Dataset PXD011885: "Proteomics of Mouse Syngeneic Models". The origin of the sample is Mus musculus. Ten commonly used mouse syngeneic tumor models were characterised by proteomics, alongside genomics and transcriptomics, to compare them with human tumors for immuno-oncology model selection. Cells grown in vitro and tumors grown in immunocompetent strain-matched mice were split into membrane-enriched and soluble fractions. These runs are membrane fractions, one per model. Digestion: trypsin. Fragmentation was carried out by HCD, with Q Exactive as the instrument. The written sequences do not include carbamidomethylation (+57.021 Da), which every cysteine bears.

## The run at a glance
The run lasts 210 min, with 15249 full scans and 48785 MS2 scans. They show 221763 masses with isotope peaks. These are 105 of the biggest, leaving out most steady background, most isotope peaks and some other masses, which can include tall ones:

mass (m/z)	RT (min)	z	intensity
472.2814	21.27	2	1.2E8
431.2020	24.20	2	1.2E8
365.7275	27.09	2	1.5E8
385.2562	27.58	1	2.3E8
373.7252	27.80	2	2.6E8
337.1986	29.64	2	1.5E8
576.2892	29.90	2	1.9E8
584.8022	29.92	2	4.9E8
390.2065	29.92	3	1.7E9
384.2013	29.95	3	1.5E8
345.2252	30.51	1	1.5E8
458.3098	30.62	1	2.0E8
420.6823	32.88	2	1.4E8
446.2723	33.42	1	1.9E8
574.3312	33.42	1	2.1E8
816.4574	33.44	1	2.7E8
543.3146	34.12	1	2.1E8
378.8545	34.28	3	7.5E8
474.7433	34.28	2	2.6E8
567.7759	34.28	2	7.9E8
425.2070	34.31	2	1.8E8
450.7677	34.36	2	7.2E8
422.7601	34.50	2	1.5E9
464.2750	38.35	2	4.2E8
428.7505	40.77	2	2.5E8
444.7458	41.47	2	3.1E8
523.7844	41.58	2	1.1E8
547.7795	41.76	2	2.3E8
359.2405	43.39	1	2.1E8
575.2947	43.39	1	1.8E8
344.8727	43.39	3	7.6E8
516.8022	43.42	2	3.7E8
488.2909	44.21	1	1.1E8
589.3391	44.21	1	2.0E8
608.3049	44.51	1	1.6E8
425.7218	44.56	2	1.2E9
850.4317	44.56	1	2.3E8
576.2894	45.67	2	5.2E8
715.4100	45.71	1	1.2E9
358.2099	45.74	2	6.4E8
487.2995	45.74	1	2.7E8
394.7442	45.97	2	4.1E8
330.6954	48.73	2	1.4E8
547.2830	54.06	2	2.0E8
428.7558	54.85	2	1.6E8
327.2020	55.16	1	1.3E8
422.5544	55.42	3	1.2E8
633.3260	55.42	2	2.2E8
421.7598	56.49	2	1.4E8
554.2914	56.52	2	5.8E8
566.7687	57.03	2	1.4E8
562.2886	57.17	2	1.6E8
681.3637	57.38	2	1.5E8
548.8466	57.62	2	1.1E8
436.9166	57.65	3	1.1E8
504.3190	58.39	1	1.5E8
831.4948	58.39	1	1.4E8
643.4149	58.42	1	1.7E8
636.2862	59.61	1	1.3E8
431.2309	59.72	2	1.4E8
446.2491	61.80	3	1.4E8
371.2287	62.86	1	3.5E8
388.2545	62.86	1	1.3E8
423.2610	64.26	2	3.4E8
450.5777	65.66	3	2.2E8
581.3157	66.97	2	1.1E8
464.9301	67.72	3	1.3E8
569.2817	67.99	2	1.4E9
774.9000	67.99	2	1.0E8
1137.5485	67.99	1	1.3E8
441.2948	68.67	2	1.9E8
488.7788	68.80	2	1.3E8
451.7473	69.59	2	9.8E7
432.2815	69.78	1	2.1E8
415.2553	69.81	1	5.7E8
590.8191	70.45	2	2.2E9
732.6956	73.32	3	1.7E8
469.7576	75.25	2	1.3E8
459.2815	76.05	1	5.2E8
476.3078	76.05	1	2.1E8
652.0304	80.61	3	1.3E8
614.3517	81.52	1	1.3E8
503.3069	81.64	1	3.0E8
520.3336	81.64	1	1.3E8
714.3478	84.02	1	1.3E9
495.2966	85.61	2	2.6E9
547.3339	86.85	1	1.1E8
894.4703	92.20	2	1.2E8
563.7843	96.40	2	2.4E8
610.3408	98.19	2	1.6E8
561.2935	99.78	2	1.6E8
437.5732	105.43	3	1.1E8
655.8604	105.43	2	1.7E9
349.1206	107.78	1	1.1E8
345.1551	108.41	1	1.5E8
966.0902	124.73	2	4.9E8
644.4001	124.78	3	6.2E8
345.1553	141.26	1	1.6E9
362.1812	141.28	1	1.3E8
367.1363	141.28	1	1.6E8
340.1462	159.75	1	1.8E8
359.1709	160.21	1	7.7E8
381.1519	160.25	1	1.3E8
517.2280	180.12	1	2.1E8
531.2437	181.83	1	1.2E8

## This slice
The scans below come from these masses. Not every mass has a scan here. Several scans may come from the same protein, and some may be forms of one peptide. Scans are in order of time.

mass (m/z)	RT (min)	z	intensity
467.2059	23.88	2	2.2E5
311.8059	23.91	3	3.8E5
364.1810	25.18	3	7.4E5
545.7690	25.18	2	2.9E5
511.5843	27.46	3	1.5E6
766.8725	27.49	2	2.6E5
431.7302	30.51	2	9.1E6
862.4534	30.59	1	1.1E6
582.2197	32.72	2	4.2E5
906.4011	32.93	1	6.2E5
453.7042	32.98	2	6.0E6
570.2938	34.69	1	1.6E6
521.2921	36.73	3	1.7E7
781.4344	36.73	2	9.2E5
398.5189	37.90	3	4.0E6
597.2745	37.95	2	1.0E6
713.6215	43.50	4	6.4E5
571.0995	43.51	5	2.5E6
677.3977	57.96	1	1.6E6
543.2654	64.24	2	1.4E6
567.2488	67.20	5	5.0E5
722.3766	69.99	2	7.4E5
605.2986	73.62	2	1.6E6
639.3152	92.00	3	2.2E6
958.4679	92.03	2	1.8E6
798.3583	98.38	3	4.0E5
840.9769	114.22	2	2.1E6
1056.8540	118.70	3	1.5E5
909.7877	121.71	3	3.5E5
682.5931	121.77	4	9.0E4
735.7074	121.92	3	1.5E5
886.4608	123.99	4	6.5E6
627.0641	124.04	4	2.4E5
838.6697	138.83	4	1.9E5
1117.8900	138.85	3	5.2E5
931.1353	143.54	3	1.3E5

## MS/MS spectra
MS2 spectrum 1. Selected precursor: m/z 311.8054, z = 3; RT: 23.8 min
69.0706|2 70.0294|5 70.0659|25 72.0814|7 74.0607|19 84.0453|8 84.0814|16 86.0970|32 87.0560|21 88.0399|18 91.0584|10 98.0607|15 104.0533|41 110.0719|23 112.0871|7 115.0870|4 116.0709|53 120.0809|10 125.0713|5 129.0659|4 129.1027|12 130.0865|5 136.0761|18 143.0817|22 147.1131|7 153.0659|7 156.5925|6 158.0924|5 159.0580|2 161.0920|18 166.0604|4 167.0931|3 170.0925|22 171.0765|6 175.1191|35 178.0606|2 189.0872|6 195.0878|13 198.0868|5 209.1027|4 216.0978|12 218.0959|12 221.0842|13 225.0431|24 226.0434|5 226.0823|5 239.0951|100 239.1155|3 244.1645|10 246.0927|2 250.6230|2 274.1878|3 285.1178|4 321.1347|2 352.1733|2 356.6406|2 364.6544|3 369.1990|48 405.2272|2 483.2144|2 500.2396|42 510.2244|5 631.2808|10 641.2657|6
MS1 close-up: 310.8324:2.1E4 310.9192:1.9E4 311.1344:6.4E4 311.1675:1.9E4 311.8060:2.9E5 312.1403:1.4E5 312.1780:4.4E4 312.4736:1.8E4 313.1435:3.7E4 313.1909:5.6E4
Rank 1: STNMMGHR (prob. 0.99)
Protein: Translocation protein SEC62 (Sec62, Q8BU14)
Interpreted peaks:
ion	m/z
immonium T	74.0607
immonium N	87.0560
immonium M	104.0533
immonium H	110.0719
immonium R-NH3	112.0871
y2^2	156.5925
y1-NH3	158.0924
a2	161.0920
b2-H2O	171.0765
y1	175.1191
b2	189.0872
y4^2	250.6230
b3-H2O	285.1178
y3-NH3	352.1733
y6-NH3^2	364.6544
y3	369.1990
y4-NH3	483.2144
y4	500.2396
y5	631.2808

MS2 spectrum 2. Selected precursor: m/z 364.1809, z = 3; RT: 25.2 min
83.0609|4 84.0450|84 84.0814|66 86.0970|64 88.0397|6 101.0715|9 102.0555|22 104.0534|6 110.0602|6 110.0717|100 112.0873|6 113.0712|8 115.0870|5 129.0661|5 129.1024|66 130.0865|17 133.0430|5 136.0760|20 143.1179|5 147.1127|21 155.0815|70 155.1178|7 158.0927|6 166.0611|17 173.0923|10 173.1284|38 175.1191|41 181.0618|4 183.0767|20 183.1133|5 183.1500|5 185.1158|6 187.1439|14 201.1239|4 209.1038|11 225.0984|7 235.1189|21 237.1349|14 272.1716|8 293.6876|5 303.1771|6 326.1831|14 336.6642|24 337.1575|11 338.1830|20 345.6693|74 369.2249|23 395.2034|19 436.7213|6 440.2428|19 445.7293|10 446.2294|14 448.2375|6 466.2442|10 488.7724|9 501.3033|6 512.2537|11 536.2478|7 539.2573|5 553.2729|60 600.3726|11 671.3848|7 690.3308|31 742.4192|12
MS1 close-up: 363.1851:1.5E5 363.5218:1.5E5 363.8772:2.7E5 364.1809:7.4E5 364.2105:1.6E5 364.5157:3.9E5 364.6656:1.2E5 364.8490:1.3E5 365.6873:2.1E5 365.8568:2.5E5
Rank 1: EATVHSQYR (prob. 0.99)
Protein: Processing of 1, ribonuclease P/MRP family, (S. cerevisiae) (Pop1, Q8K205)
Interpreted peaks:
ion	m/z
immonium E-H2O	84.0450
immonium Q	101.0715
a1	102.0555
immonium H	110.0717
immonium R-NH3	112.0873
immonium Y	136.0760
y1-NH3	158.0927
a2	173.0923
y1	175.1191
b2-H2O	183.0767
y5-H2O^2	336.6642
y5-NH3^2	337.1575
y2	338.1830
y5^2	345.6693
y6^2	395.2034
y7-H2O^2	436.7213
y7^2	445.7293
y3	466.2442
y4-NH3	536.2478
y4	553.2729
y5	690.3308

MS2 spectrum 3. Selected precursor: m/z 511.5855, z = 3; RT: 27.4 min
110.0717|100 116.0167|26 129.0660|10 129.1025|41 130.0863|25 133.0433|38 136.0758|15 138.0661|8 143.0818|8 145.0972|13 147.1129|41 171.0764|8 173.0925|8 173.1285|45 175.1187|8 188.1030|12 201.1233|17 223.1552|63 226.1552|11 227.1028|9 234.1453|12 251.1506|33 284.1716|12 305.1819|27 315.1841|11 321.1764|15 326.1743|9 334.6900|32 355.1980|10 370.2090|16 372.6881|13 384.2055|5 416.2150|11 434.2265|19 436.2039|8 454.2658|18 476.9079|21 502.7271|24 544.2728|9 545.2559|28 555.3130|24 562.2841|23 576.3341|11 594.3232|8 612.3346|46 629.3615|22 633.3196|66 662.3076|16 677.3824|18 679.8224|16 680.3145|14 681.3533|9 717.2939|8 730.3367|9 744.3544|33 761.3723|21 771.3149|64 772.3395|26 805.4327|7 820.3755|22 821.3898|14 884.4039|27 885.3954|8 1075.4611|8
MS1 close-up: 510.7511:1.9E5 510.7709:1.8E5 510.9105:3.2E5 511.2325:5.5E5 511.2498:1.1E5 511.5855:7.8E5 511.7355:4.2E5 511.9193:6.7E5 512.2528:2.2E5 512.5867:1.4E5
Rank 1: KPEVTGCQAQEGTK (prob. 0.99)
Protein: Processing of 1, ribonuclease P/MRP family, (S. cerevisiae) (Pop1, Q8K205)
Interpreted peaks:
ion	m/z
y1-H2O	129.1025
y1-NH3	130.0863
immonium C(cam)	133.0433
y1	147.1129
b2	226.1552
y3	305.1819
b3	355.1980
y4-H2O	416.2150
y4	434.2265
b4	454.2658
y5-H2O	544.2728
y5-NH3	545.2559
b5	555.3130
y5	562.2841
b6-H2O	594.3232
b6	612.3346
y6	633.3196
y7-NH3	744.3544
y7	761.3723

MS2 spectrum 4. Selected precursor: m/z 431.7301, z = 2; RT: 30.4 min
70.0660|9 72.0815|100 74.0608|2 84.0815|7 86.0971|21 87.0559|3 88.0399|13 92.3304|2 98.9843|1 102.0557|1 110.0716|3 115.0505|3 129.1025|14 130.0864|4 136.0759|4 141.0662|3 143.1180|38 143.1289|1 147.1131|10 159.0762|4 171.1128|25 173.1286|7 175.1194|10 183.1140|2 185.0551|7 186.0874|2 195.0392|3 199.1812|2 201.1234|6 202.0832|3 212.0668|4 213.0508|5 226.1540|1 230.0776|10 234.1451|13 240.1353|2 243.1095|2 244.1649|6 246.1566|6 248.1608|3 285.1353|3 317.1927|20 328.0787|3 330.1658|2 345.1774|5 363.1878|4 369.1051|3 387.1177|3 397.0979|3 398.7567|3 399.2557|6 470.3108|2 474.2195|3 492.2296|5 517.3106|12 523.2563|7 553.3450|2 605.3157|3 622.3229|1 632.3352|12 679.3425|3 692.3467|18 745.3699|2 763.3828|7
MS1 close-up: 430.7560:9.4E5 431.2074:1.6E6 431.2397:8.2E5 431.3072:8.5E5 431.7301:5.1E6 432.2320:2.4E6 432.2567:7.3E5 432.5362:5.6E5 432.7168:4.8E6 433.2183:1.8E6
Rank 1: VASLEESK (prob. 0.99)
Protein: Cytoskeleton-associated protein 4 (Ckap4, Q8BMK4)
Interpreted peaks:
ion	m/z
immonium V	72.0815
immonium K-NH3	84.0815
immonium L/I	86.0971
immonium E	102.0557
y1-H2O	129.1025
y1-NH3	130.0864
int(AS-H2O)	141.0662
a2	143.1180
y1	147.1131
int(AS)	159.0762
b2	171.1128
int(SL-CO)	173.1286
int(SL-H2O)	183.1140
int(SL)	201.1234
y2	234.1451
b3-H2O	240.1353
int(SLE)	330.1658
y3-H2O	345.1774
y3	363.1878
y4-H2O	474.2195
y4	492.2296
y5	605.3157
y6	692.3467
y7-H2O	745.3699
y7	763.3828
Apparently also in the isolation window: GGAGVGSMTK, 2+, precursor 432.72. Ions: b2 115.0505, b3 186.0874, b4 243.1095, y2 248.1608, y5 523.2563, y6 622.3229, y7 679.3425

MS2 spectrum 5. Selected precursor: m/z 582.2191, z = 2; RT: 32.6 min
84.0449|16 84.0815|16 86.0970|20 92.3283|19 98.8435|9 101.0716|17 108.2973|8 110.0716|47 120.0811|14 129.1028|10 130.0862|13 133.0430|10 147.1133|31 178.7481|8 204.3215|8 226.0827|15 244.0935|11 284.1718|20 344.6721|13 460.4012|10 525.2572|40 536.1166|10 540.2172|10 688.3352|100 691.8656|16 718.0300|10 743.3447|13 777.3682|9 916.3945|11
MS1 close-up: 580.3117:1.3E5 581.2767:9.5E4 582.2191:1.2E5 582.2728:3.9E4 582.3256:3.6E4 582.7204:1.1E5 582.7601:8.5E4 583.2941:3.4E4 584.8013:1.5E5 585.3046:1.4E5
Rank 1: not identified

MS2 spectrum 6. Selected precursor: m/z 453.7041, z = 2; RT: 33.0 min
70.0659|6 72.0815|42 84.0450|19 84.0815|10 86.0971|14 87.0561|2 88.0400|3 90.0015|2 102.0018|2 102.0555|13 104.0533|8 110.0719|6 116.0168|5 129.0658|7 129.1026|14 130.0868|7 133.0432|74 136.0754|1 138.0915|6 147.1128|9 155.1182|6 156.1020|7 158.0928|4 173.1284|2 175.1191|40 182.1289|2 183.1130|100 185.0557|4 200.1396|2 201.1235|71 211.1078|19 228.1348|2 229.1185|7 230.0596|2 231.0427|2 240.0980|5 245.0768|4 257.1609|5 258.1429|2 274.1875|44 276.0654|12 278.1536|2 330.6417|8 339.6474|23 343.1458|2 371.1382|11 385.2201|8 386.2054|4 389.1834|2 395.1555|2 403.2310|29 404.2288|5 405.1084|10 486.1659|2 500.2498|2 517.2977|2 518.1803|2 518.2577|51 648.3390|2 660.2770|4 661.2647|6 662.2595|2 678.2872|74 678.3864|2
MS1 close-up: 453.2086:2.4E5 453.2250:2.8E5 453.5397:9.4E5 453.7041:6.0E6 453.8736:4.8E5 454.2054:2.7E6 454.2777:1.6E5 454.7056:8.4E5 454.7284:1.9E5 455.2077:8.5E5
Rank 1: EVCDEVR (prob. 0.99)
Protein: Serine hydroxymethyltransferase, mitochondrial (Shmt2, Q9CZN7)
Interpreted peaks:
ion	m/z
immonium V	72.0815
immonium E-H2O	84.0450
immonium D	88.0400
a1	102.0555
immonium C(cam)	133.0432
y1-NH3	158.0928
y1	175.1191
a2	201.1235
b2-H2O	211.1078
b2	229.1185
int(DE)	245.0768
y2-NH3	257.1609
y2	274.1875
int(CD)	276.0654
y5-H2O^2	330.6417
y5^2	339.6474
b3-H2O	371.1382
y3-H2O	385.2201
y3-NH3	386.2054
y6^2	389.1834
y3	403.2310
int(CDE)	405.1084
b4-H2O	486.1659
y4-H2O	500.2498
y4	518.2577
y5-H2O	660.2770
y5-NH3	661.2647
y5	678.2872

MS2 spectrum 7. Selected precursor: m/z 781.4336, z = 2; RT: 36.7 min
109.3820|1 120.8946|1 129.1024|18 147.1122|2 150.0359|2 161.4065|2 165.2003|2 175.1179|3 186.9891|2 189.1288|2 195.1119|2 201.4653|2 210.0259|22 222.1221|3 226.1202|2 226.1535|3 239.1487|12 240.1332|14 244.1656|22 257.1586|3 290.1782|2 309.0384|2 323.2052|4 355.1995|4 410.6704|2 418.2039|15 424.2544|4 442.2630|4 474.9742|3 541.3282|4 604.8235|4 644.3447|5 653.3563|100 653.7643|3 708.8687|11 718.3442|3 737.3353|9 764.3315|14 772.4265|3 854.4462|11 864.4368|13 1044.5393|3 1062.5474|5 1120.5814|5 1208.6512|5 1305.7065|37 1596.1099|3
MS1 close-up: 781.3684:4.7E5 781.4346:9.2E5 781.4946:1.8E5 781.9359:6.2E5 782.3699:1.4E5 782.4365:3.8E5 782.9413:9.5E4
Rank 1: KQPPKEPSEVPTPK (prob. 0.99)
Protein: a variant or close relative of High mobility group protein HMG-I/HMG-Y (Hmga1, P17095)
Interpreted peaks:
ion	m/z
y1-H2O	129.1024
y1	147.1122
int(PP)	195.1119
y2-H2O	226.1535
b2-H2O	239.1487
b2-NH3	240.1332
y2	244.1656
b2	257.1586
int(PPK)	323.2052
y4-H2O	424.2544
y4	442.2630
y5	541.3282
y11^2	604.8235
y12-H2O^2	644.3447
y12^2	653.3563
y13-NH3^2	708.8687
prec-H2O^2	772.4265
y8	854.4462
b10	1120.5814
y11	1208.6512
y12	1305.7065

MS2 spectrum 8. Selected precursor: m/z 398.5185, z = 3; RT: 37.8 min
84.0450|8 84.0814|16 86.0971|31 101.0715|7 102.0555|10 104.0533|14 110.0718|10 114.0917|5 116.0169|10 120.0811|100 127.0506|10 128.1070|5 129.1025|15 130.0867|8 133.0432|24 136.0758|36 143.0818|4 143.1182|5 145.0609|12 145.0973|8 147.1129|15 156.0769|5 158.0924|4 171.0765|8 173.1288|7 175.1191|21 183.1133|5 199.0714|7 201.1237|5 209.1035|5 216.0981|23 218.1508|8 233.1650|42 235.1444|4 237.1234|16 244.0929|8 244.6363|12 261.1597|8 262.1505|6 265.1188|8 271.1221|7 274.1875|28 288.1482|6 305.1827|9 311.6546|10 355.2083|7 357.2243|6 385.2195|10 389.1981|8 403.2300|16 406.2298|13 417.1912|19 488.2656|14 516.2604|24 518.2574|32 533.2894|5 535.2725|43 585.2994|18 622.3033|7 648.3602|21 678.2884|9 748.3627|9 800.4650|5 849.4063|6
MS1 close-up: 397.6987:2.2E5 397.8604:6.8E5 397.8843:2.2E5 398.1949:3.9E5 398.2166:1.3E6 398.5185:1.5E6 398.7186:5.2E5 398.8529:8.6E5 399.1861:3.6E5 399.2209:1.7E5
Relative to scan 6, the neutral mass is about 287.14 Da heavier. Shared peaks include scan 6's y1, y2, y3, y4 and y5. Moved by the same mass: scan 6's b2 to 516.2604 (b4 here).
Rank 1: MREVCDEVR (prob. 0.99)
Protein: Serine hydroxymethyltransferase, mitochondrial (Shmt2, Q9CZN7)
Interpreted peaks:
ion	m/z
immonium E-H2O	84.0450
immonium E	102.0555
immonium M	104.0533
immonium C(cam)	133.0432
y1-NH3	158.0924
y1	175.1191
b2-NH3	271.1221
y2	274.1875
b2	288.1482
y3-H2O	385.2195
a3	389.1981
y3	403.2300
b3	417.1912
a4	488.2656
b4	516.2604
y4	518.2574
y5	678.2884

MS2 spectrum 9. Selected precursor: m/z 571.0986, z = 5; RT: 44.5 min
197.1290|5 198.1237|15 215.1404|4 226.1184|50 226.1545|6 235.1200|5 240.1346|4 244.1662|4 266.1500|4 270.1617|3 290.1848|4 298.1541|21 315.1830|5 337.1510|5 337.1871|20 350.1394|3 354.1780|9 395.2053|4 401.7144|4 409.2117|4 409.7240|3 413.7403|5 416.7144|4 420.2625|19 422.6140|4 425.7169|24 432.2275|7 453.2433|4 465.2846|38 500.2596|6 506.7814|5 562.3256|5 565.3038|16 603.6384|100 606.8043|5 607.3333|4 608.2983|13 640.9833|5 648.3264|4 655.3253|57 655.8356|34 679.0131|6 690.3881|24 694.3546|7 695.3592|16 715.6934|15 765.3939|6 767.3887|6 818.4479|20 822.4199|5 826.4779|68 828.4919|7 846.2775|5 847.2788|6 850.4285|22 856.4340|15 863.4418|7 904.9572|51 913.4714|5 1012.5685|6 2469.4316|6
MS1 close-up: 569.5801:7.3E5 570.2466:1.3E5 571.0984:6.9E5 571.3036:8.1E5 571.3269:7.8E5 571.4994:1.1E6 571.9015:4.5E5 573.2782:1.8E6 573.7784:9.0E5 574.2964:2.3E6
Rank 1: KPPAAPQQPQPPAPHPPQHPQNQAHR (prob. 0.90)
Protein: Cytoskeleton-associated protein 4 (Ckap4, Q8BMK4)
Interpreted peaks:
ion	m/z
int(PQ-CO)	198.1237
int(PQ)	226.1184
b2	226.1545
int(PH)	235.1200
int(PAA)	240.1346
int(PPA)	266.1500
b7-NH3^2	337.1871
int(PQQ)	354.1780
b8^2	409.7240
y7^2	425.7169
b5	465.2846
int(PPAPH)	500.2596
b6	562.3256
y16^3	603.6384
y10^2	606.8043
y5-NH3	608.2983
y11^2	655.3253
b7	690.3881
b8	818.4479
y7	850.4285
y15^2	856.4340
y16^2	904.9572

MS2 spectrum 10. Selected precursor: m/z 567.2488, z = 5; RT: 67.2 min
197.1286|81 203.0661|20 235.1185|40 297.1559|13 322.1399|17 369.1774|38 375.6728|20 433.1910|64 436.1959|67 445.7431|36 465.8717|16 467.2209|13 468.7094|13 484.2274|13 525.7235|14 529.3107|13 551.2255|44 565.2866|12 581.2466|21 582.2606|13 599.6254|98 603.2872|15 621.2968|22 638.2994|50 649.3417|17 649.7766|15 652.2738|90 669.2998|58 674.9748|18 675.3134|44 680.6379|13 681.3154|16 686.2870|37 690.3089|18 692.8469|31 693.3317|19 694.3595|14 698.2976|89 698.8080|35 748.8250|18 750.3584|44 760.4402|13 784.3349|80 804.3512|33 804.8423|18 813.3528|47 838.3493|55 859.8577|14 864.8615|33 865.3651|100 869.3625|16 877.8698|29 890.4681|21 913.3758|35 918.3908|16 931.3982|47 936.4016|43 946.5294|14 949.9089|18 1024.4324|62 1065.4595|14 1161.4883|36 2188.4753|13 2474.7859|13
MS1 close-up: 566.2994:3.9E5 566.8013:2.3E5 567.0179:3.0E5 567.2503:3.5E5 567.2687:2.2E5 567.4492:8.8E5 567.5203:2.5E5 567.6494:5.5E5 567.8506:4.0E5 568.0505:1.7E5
Rank 1: AAPVHTGEEDAEETPHHWWTDTCR (prob. 0.99)
Protein: Processing of 1, ribonuclease P/MRP family, (S. cerevisiae) (Pop1, Q8K205)
Interpreted peaks:
ion	m/z
y3	436.1959
y10^3	465.8717
y4	551.2255
y8^2	581.2466
int(PVHTGE)	621.2968
y9^2	649.7766
y5	652.2738
y10^2	698.2976
y11^2	748.8250
y12-H2O^2	804.3512
y12-NH3^2	804.8423
y12^2	813.3528
y6	838.3493
y13-NH3^2	869.3625
y13^2	877.8698
y14^2	913.3758
y7	1024.4324
y8	1161.4883

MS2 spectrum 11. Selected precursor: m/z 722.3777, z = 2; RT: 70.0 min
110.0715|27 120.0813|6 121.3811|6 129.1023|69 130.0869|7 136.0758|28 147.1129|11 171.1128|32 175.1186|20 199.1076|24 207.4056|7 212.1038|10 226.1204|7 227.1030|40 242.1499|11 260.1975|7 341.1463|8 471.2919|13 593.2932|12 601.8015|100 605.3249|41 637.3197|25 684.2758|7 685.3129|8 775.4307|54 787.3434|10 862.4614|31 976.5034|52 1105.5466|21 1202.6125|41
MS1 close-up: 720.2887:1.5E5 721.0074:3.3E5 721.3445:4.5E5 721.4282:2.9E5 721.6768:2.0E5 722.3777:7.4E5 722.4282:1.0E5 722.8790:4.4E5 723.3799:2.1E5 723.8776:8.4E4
Rank 1: LGAPENSGISTLER (prob. 0.99)
Protein: FERM, ARHGEF and pleckstrin domain-containing protein 1 (Farp1, F8VPU2)
Interpreted peaks:
ion	m/z
b2	171.1128
y1	175.1186
int(PE-CO)	199.1076
int(GAP)	226.1204
int(PE)	227.1030
b3	242.1499
int(PEN)	341.1463
y11-NH3^2	593.2932
y11^2	601.8015
y5	605.3249
y12^2	637.3197
y7	775.4307
y8	862.4614
y9	976.5034
y10	1105.5466

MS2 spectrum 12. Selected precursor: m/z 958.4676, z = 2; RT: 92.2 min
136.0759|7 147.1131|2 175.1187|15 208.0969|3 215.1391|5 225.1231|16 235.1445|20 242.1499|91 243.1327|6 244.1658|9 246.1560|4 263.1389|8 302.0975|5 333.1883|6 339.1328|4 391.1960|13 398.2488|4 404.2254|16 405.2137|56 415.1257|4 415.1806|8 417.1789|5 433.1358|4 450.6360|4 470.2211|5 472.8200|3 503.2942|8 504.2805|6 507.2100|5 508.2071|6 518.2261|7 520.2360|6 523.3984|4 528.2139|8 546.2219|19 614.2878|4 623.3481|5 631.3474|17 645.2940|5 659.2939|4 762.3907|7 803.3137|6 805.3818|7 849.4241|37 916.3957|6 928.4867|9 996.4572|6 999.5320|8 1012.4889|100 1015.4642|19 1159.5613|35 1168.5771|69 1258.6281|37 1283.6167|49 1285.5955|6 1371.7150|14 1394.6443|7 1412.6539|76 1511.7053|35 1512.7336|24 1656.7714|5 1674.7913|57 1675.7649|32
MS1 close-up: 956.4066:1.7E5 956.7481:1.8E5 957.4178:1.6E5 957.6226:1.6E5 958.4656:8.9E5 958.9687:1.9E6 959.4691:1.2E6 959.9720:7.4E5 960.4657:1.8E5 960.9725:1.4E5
Rank 1: LQYVEDGVYSMQVASAR (prob. 0.99)
Protein: Cytoskeleton-associated protein 4 (Ckap4, Q8BMK4)
Interpreted peaks:
ion	m/z
immonium Y	136.0759
y1	175.1187
b2-NH3	225.1231
int(YV-CO)	235.1445
b2	242.1499
y2	246.1560
int(YV)	263.1389
int(EDG)	302.0975
y3	333.1883
int(QYV)	391.1960
y4	404.2254
b3	405.2137
y5	503.2942
b4	504.2805
int(YVED)	507.2100
y6	631.3474
y7	762.3907
b7	805.3818
y8	849.4241
y9	1012.4889
y11	1168.5771
y12	1283.6167
b11	1285.5955
y13-H2O	1394.6443
y13	1412.6539
y14	1511.7053
y15-H2O	1656.7714
y15	1674.7913

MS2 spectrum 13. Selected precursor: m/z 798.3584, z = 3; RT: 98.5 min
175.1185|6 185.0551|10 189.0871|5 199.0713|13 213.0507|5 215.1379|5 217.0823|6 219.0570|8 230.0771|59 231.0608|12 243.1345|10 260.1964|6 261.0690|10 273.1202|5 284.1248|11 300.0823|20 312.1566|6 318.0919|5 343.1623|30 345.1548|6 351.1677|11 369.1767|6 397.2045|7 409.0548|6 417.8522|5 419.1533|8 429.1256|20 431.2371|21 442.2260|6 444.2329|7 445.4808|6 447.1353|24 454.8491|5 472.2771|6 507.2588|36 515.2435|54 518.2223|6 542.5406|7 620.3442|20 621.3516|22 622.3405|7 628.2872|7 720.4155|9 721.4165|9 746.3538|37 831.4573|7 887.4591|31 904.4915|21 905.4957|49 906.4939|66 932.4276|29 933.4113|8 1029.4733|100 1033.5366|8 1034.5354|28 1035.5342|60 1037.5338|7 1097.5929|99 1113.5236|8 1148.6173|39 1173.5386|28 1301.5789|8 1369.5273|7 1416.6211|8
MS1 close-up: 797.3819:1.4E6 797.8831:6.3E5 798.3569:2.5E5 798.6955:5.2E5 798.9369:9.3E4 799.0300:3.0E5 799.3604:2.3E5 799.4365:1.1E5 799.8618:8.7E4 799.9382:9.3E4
Rank 1: DNLVDAYSVDQGSPGEWEAQGR (prob. 0.99)
Protein: Sulfhydryl oxidase 2 (Qsox2, Q3TMX7)
Interpreted peaks:
ion	m/z
y1	175.1185
b2-NH3	213.0507
b2	230.0771
int(QGS)	273.1202
int(PGE)	284.1248
b3	343.1623
y4	431.2371
b4	442.2260
y9^2	515.2435
b6	628.2872
y6	746.3538
y8	932.4276
y9	1029.4733
y11	1173.5386
y12	1301.5789
y13	1416.6211
Apparently also in the isolation window: DDSELEGQVISCLK, 2+, precursor 796.88. Ions: b2 231.0608, y2 260.1964, b3 318.0919, b4 447.1353, y4 507.2588, y5 620.3442, y8 904.4915, y9 1033.5366

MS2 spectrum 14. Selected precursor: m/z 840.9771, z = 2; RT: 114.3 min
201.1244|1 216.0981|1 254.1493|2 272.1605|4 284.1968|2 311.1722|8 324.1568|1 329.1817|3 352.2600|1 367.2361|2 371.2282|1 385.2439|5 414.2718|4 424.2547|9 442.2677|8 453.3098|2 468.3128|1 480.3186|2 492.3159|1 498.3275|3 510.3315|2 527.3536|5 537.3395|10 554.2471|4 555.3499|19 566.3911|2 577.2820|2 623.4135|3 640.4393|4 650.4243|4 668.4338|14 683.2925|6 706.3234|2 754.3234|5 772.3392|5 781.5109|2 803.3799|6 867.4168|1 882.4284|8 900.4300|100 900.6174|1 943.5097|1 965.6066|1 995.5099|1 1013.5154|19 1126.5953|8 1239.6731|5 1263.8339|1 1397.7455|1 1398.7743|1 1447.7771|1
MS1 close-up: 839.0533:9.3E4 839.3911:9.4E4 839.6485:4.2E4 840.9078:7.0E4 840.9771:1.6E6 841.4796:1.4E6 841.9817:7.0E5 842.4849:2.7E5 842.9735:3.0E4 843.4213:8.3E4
Rank 1: QVITLLMDEQLLHK (prob. 0.80); QVTILLMDEQLLHK (prob. 0.10)
The order of two neighbouring residues is in doubt.
Protein: ENTH domain containing 1 (Enthd1, E9Q1Z2), if the peptide is right
Interpreted peaks (best match):
ion	m/z
a4	414.2718
b4-H2O	424.2547
b4	442.2677
y4	510.3315
a5	527.3536
b5-H2O	537.3395
b5	555.3499
a6	640.4393
b6-H2O	650.4243
b6	668.4338
y8-H2O	995.5099
y8	1013.5154
y9	1126.5953
y10	1239.6731
b12	1397.7455

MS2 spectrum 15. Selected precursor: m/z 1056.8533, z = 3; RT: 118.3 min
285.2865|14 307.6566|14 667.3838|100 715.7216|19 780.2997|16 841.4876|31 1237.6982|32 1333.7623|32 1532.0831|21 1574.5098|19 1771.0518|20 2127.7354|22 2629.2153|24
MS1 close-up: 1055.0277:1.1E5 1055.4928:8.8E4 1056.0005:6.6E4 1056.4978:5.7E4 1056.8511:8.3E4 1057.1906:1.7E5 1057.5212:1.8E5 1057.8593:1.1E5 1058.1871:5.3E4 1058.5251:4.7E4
Rank 1: NTAPAGYQCPSCNGPIFPPANLAGPVASALR (prob. 0.60)
Protein: Zinc finger protein-like 1 (Zfpl1, Q9DB43), if the peptide is right
Interpreted peaks:
ion	m/z
y14^2	667.3838
y9	841.4876
y14	1333.7623

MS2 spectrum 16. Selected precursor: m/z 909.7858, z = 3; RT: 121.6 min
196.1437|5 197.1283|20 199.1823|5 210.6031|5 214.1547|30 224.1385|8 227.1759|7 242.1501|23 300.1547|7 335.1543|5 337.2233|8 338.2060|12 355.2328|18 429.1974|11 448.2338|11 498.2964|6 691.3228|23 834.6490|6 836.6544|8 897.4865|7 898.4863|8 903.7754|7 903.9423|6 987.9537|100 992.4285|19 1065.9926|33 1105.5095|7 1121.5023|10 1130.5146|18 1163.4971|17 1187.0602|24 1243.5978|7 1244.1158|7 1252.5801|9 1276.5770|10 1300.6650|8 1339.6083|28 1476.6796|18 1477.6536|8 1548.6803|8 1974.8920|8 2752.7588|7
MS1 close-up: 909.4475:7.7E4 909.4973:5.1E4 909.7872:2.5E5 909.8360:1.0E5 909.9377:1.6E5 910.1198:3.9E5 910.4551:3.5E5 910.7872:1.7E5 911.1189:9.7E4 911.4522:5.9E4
Rank 1: QLLLEGVPVACAHSFIWDQDICR (prob. 0.99)
Protein: Processing of 1, ribonuclease P/MRP family, (S. cerevisiae) (Pop1, Q8K205)
Interpreted peaks:
ion	m/z
int(VP)	197.1283
int(LL-CO)	199.1823
a2	214.1547
b2-H2O	224.1385
int(LL)	227.1759
b2	242.1501
int(LEG)	300.1547
y2	335.1543
b3-H2O	337.2233
b3-NH3	338.2060
b3	355.2328
y3	448.2338
y5	691.3228
prec-H2O^3	903.7754
y16^2	987.9537
y7	992.4285
y18^2	1065.9926
y8	1105.5095
y19-H2O^2	1121.5023
y19^2	1130.5146
y20^2	1187.0602
y21^2	1243.5978
y9	1252.5801
y10	1339.6083
y11	1476.6796
y16	1974.8920

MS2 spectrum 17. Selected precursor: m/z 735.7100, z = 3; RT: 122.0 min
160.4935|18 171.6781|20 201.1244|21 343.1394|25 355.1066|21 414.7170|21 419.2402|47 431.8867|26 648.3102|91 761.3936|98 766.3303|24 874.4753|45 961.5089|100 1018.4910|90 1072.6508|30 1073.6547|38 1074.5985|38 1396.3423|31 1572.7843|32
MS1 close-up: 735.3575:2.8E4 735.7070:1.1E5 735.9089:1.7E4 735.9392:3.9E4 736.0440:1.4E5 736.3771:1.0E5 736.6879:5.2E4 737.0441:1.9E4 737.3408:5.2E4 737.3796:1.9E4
Rank 1: AQQELTSNVCLSILNDFPR (prob. 0.90)
Protein: Processing of 1, ribonuclease P/MRP family, (S. cerevisiae) (Pop1, Q8K205)
Interpreted peaks:
ion	m/z
int(LS)	201.1244
y3	419.2402
y5	648.3102
y6	761.3936
y7	874.4753
y8	961.5089
y9	1074.5985

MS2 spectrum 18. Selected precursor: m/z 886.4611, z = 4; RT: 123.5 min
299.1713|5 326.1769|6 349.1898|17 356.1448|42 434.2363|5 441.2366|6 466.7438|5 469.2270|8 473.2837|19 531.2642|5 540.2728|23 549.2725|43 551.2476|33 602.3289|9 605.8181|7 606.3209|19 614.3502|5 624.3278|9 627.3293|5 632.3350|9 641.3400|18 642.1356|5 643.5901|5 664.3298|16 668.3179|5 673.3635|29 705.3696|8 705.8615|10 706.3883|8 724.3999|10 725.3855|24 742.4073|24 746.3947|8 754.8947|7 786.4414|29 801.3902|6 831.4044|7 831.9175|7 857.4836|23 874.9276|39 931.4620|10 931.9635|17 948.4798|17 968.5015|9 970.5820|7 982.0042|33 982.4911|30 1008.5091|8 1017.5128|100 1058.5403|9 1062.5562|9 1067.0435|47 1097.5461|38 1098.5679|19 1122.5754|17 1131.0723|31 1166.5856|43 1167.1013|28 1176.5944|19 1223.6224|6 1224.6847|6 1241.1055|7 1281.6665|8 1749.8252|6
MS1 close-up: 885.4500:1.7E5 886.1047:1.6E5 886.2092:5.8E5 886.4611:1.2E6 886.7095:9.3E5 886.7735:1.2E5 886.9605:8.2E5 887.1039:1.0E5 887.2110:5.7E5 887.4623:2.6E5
Rank 1: none found
Several fragments fit a peptide of similar m/z: QSKPVTTPEEIAQVATISANGDKDIGNIISDAMK, 4+, precursor 886.21. Ions: y3 349.1898, y5 551.2476, y6 664.3298, b7 742.4073, y9 948.4798, b9 968.5015, b10 1097.5461, y11 1176.5944, b12 1281.6665

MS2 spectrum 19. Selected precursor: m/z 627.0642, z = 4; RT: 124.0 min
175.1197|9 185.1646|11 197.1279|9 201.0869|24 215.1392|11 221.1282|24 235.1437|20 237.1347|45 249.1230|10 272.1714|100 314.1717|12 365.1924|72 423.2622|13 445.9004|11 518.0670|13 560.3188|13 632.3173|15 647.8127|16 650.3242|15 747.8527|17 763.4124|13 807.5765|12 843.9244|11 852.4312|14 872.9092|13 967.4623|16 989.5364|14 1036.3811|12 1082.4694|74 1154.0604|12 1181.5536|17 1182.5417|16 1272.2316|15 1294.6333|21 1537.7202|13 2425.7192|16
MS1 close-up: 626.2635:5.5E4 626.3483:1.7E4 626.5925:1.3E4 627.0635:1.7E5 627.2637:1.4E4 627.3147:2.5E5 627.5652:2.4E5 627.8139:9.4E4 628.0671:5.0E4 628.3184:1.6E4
Rank 1: VHQPSTLTFAELVDDYEHYIK (prob. 0.99)
Protein: Probable ATP-dependent RNA helicase DDX20 (Ddx20, Q9JJY4)
Interpreted peaks:
ion	m/z
int(TL-H2O)	197.1279
int(AE)	201.0869
int(TL)	215.1392
int(TF-CO)	221.1282
b2	237.1347
int(TF)	249.1230
int(AEL)	314.1717
b3	365.1924
y3	423.2622
y4	560.3188
b6-H2O	632.3173
y10^2	647.8127
b6	650.3242
y12^2	747.8527
b7	763.4124
y6	852.4312
y7	967.4623
y8	1082.4694
y9	1181.5536
y10	1294.6333

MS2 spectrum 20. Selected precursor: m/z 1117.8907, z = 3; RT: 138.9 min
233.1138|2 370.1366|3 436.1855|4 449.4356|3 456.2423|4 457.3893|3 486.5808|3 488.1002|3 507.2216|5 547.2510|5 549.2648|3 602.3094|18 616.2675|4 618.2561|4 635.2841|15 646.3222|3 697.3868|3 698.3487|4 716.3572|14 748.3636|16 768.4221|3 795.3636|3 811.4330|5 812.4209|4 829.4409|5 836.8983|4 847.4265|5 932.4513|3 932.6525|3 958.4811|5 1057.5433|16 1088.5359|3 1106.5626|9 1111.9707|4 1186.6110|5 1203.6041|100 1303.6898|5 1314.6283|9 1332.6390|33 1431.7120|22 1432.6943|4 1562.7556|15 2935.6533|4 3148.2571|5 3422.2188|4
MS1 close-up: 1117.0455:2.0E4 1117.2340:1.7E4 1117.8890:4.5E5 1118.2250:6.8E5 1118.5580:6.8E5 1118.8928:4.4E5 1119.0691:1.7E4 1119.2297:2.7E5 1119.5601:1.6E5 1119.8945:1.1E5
Rank 1: TGTAASNLIEVFVDGQSVMVEPGTTVLQACEK (prob. 0.90)
Protein: NADH-ubiquinone oxidoreductase 75 kDa subunit, mitochondrial (Ndufs1, Q91VD9)
Interpreted peaks:
ion	m/z
y3	436.1855
int(PGTTV)	456.2423
y4	507.2216
y11^2	602.3094
y5-NH3	618.2561
y5	635.2841
b8-H2O	698.3487
b8	716.3572
y6	748.3636
b9-H2O	811.4330
b9-NH3	812.4209
b9	829.4409
y7	847.4265
b10	958.4811
b11	1057.5433
y10-H2O	1088.5359
y10	1106.5626
b12-H2O	1186.6110
y11	1203.6041
b13	1303.6898
y12-H2O	1314.6283
y12	1332.6390
y13	1431.7120
y14	1562.7556

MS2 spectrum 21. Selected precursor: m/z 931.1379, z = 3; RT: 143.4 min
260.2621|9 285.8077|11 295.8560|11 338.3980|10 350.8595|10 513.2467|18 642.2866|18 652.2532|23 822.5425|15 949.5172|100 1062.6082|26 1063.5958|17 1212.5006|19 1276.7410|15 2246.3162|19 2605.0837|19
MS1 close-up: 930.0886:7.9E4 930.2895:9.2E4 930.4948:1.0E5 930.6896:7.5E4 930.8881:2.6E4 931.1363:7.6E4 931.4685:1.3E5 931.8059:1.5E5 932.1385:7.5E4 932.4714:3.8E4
Rank 1: HDFIETNGDNCLVTLLPLLNMAYK (prob. 0.90)
Protein: Predicted gene 20431 (Gm20431, E9PY39)
Interpreted peaks:
ion	m/z
b4	513.2467
b5	642.2866
b11^2	652.2532
y8	949.5172
y9	1062.6082
y11	1276.7410

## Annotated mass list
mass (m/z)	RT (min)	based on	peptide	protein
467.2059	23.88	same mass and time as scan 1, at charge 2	STNMMGHR	Sec62
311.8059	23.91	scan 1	STNMMGHR	Sec62
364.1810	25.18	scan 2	EATVHSQYR	Pop1
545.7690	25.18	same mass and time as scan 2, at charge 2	EATVHSQYR	Pop1
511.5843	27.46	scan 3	KPEVTGCQAQEGTK	Pop1
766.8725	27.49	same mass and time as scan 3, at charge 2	KPEVTGCQAQEGTK	Pop1
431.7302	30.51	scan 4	VASLEESK	Ckap4
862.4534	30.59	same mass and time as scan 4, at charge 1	VASLEESK	Ckap4
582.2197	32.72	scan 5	unassigned	-
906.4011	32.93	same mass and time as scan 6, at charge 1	EVCDEVR	Shmt2
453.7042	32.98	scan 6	EVCDEVR	Shmt2
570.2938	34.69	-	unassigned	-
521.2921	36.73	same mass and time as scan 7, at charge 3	KQPPKEPSEVPTPK	a variant or close relative of Hmga1
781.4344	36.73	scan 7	KQPPKEPSEVPTPK	a variant or close relative of Hmga1
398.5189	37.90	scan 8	MREVCDEVR	Shmt2
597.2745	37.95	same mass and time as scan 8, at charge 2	MREVCDEVR	Shmt2
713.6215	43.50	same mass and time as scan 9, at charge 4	KPPAAPQQPQPPAPHPPQHPQNQAHR	Ckap4
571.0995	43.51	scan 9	KPPAAPQQPQPPAPHPPQHPQNQAHR	Ckap4
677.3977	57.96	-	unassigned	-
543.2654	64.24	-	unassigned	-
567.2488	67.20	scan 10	AAPVHTGEEDAEETPHHWWTDTCR	Pop1
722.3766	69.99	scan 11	LGAPENSGISTLER	Farp1
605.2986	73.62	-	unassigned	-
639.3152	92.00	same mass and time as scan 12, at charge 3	LQYVEDGVYSMQVASAR	Ckap4
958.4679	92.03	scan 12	LQYVEDGVYSMQVASAR	Ckap4
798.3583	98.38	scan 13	DNLVDAYSVDQGSPGEWEAQGR	Qsox2
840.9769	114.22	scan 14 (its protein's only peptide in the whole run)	QVITLLMDEQLLHK (uncertain)	Enthd1, if the peptide is right (rests on one peptide)
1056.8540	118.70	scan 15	NTAPAGYQCPSCNGPIFPPANLAGPVASALR (uncertain)	Zfpl1, if the peptide is right
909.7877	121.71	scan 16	QLLLEGVPVACAHSFIWDQDICR	Pop1
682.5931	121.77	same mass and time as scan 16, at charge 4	QLLLEGVPVACAHSFIWDQDICR	Pop1
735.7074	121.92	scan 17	AQQELTSNVCLSILNDFPR	Pop1
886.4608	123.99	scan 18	unassigned	-
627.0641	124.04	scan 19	VHQPSTLTFAELVDDYEHYIK	Ddx20
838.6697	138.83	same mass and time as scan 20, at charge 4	TGTAASNLIEVFVDGQSVMVEPGTTVLQACEK	Ndufs1
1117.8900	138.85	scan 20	TGTAASNLIEVFVDGQSVMVEPGTTVLQACEK	Ndufs1
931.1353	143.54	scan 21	HDFIETNGDNCLVTLLPLLNMAYK	Predicted gene 20431 (E9PY39)

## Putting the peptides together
- Scans 2, 3, 10, 16 and 17: 5 peptides of Processing of 1, ribonuclease P/MRP family, (S. cerevisiae) (Pop1, Q8K205). These scans cover residues 449-472, 568-590, 676-684, 796-809 and 857-875 of its 1045 residues.
- Scans 4, 9 and 12: 3 peptides of Cytoskeleton-associated protein 4 (Ckap4, Q8BMK4). These scans cover residues 35-60, 252-259 and 393-409 of its 575 residues.
- Scans 6 and 8: 2 peptides of Serine hydroxymethyltransferase, mitochondrial (Shmt2, Q9CZN7). These scans cover residues 237-245 of its 504 residues.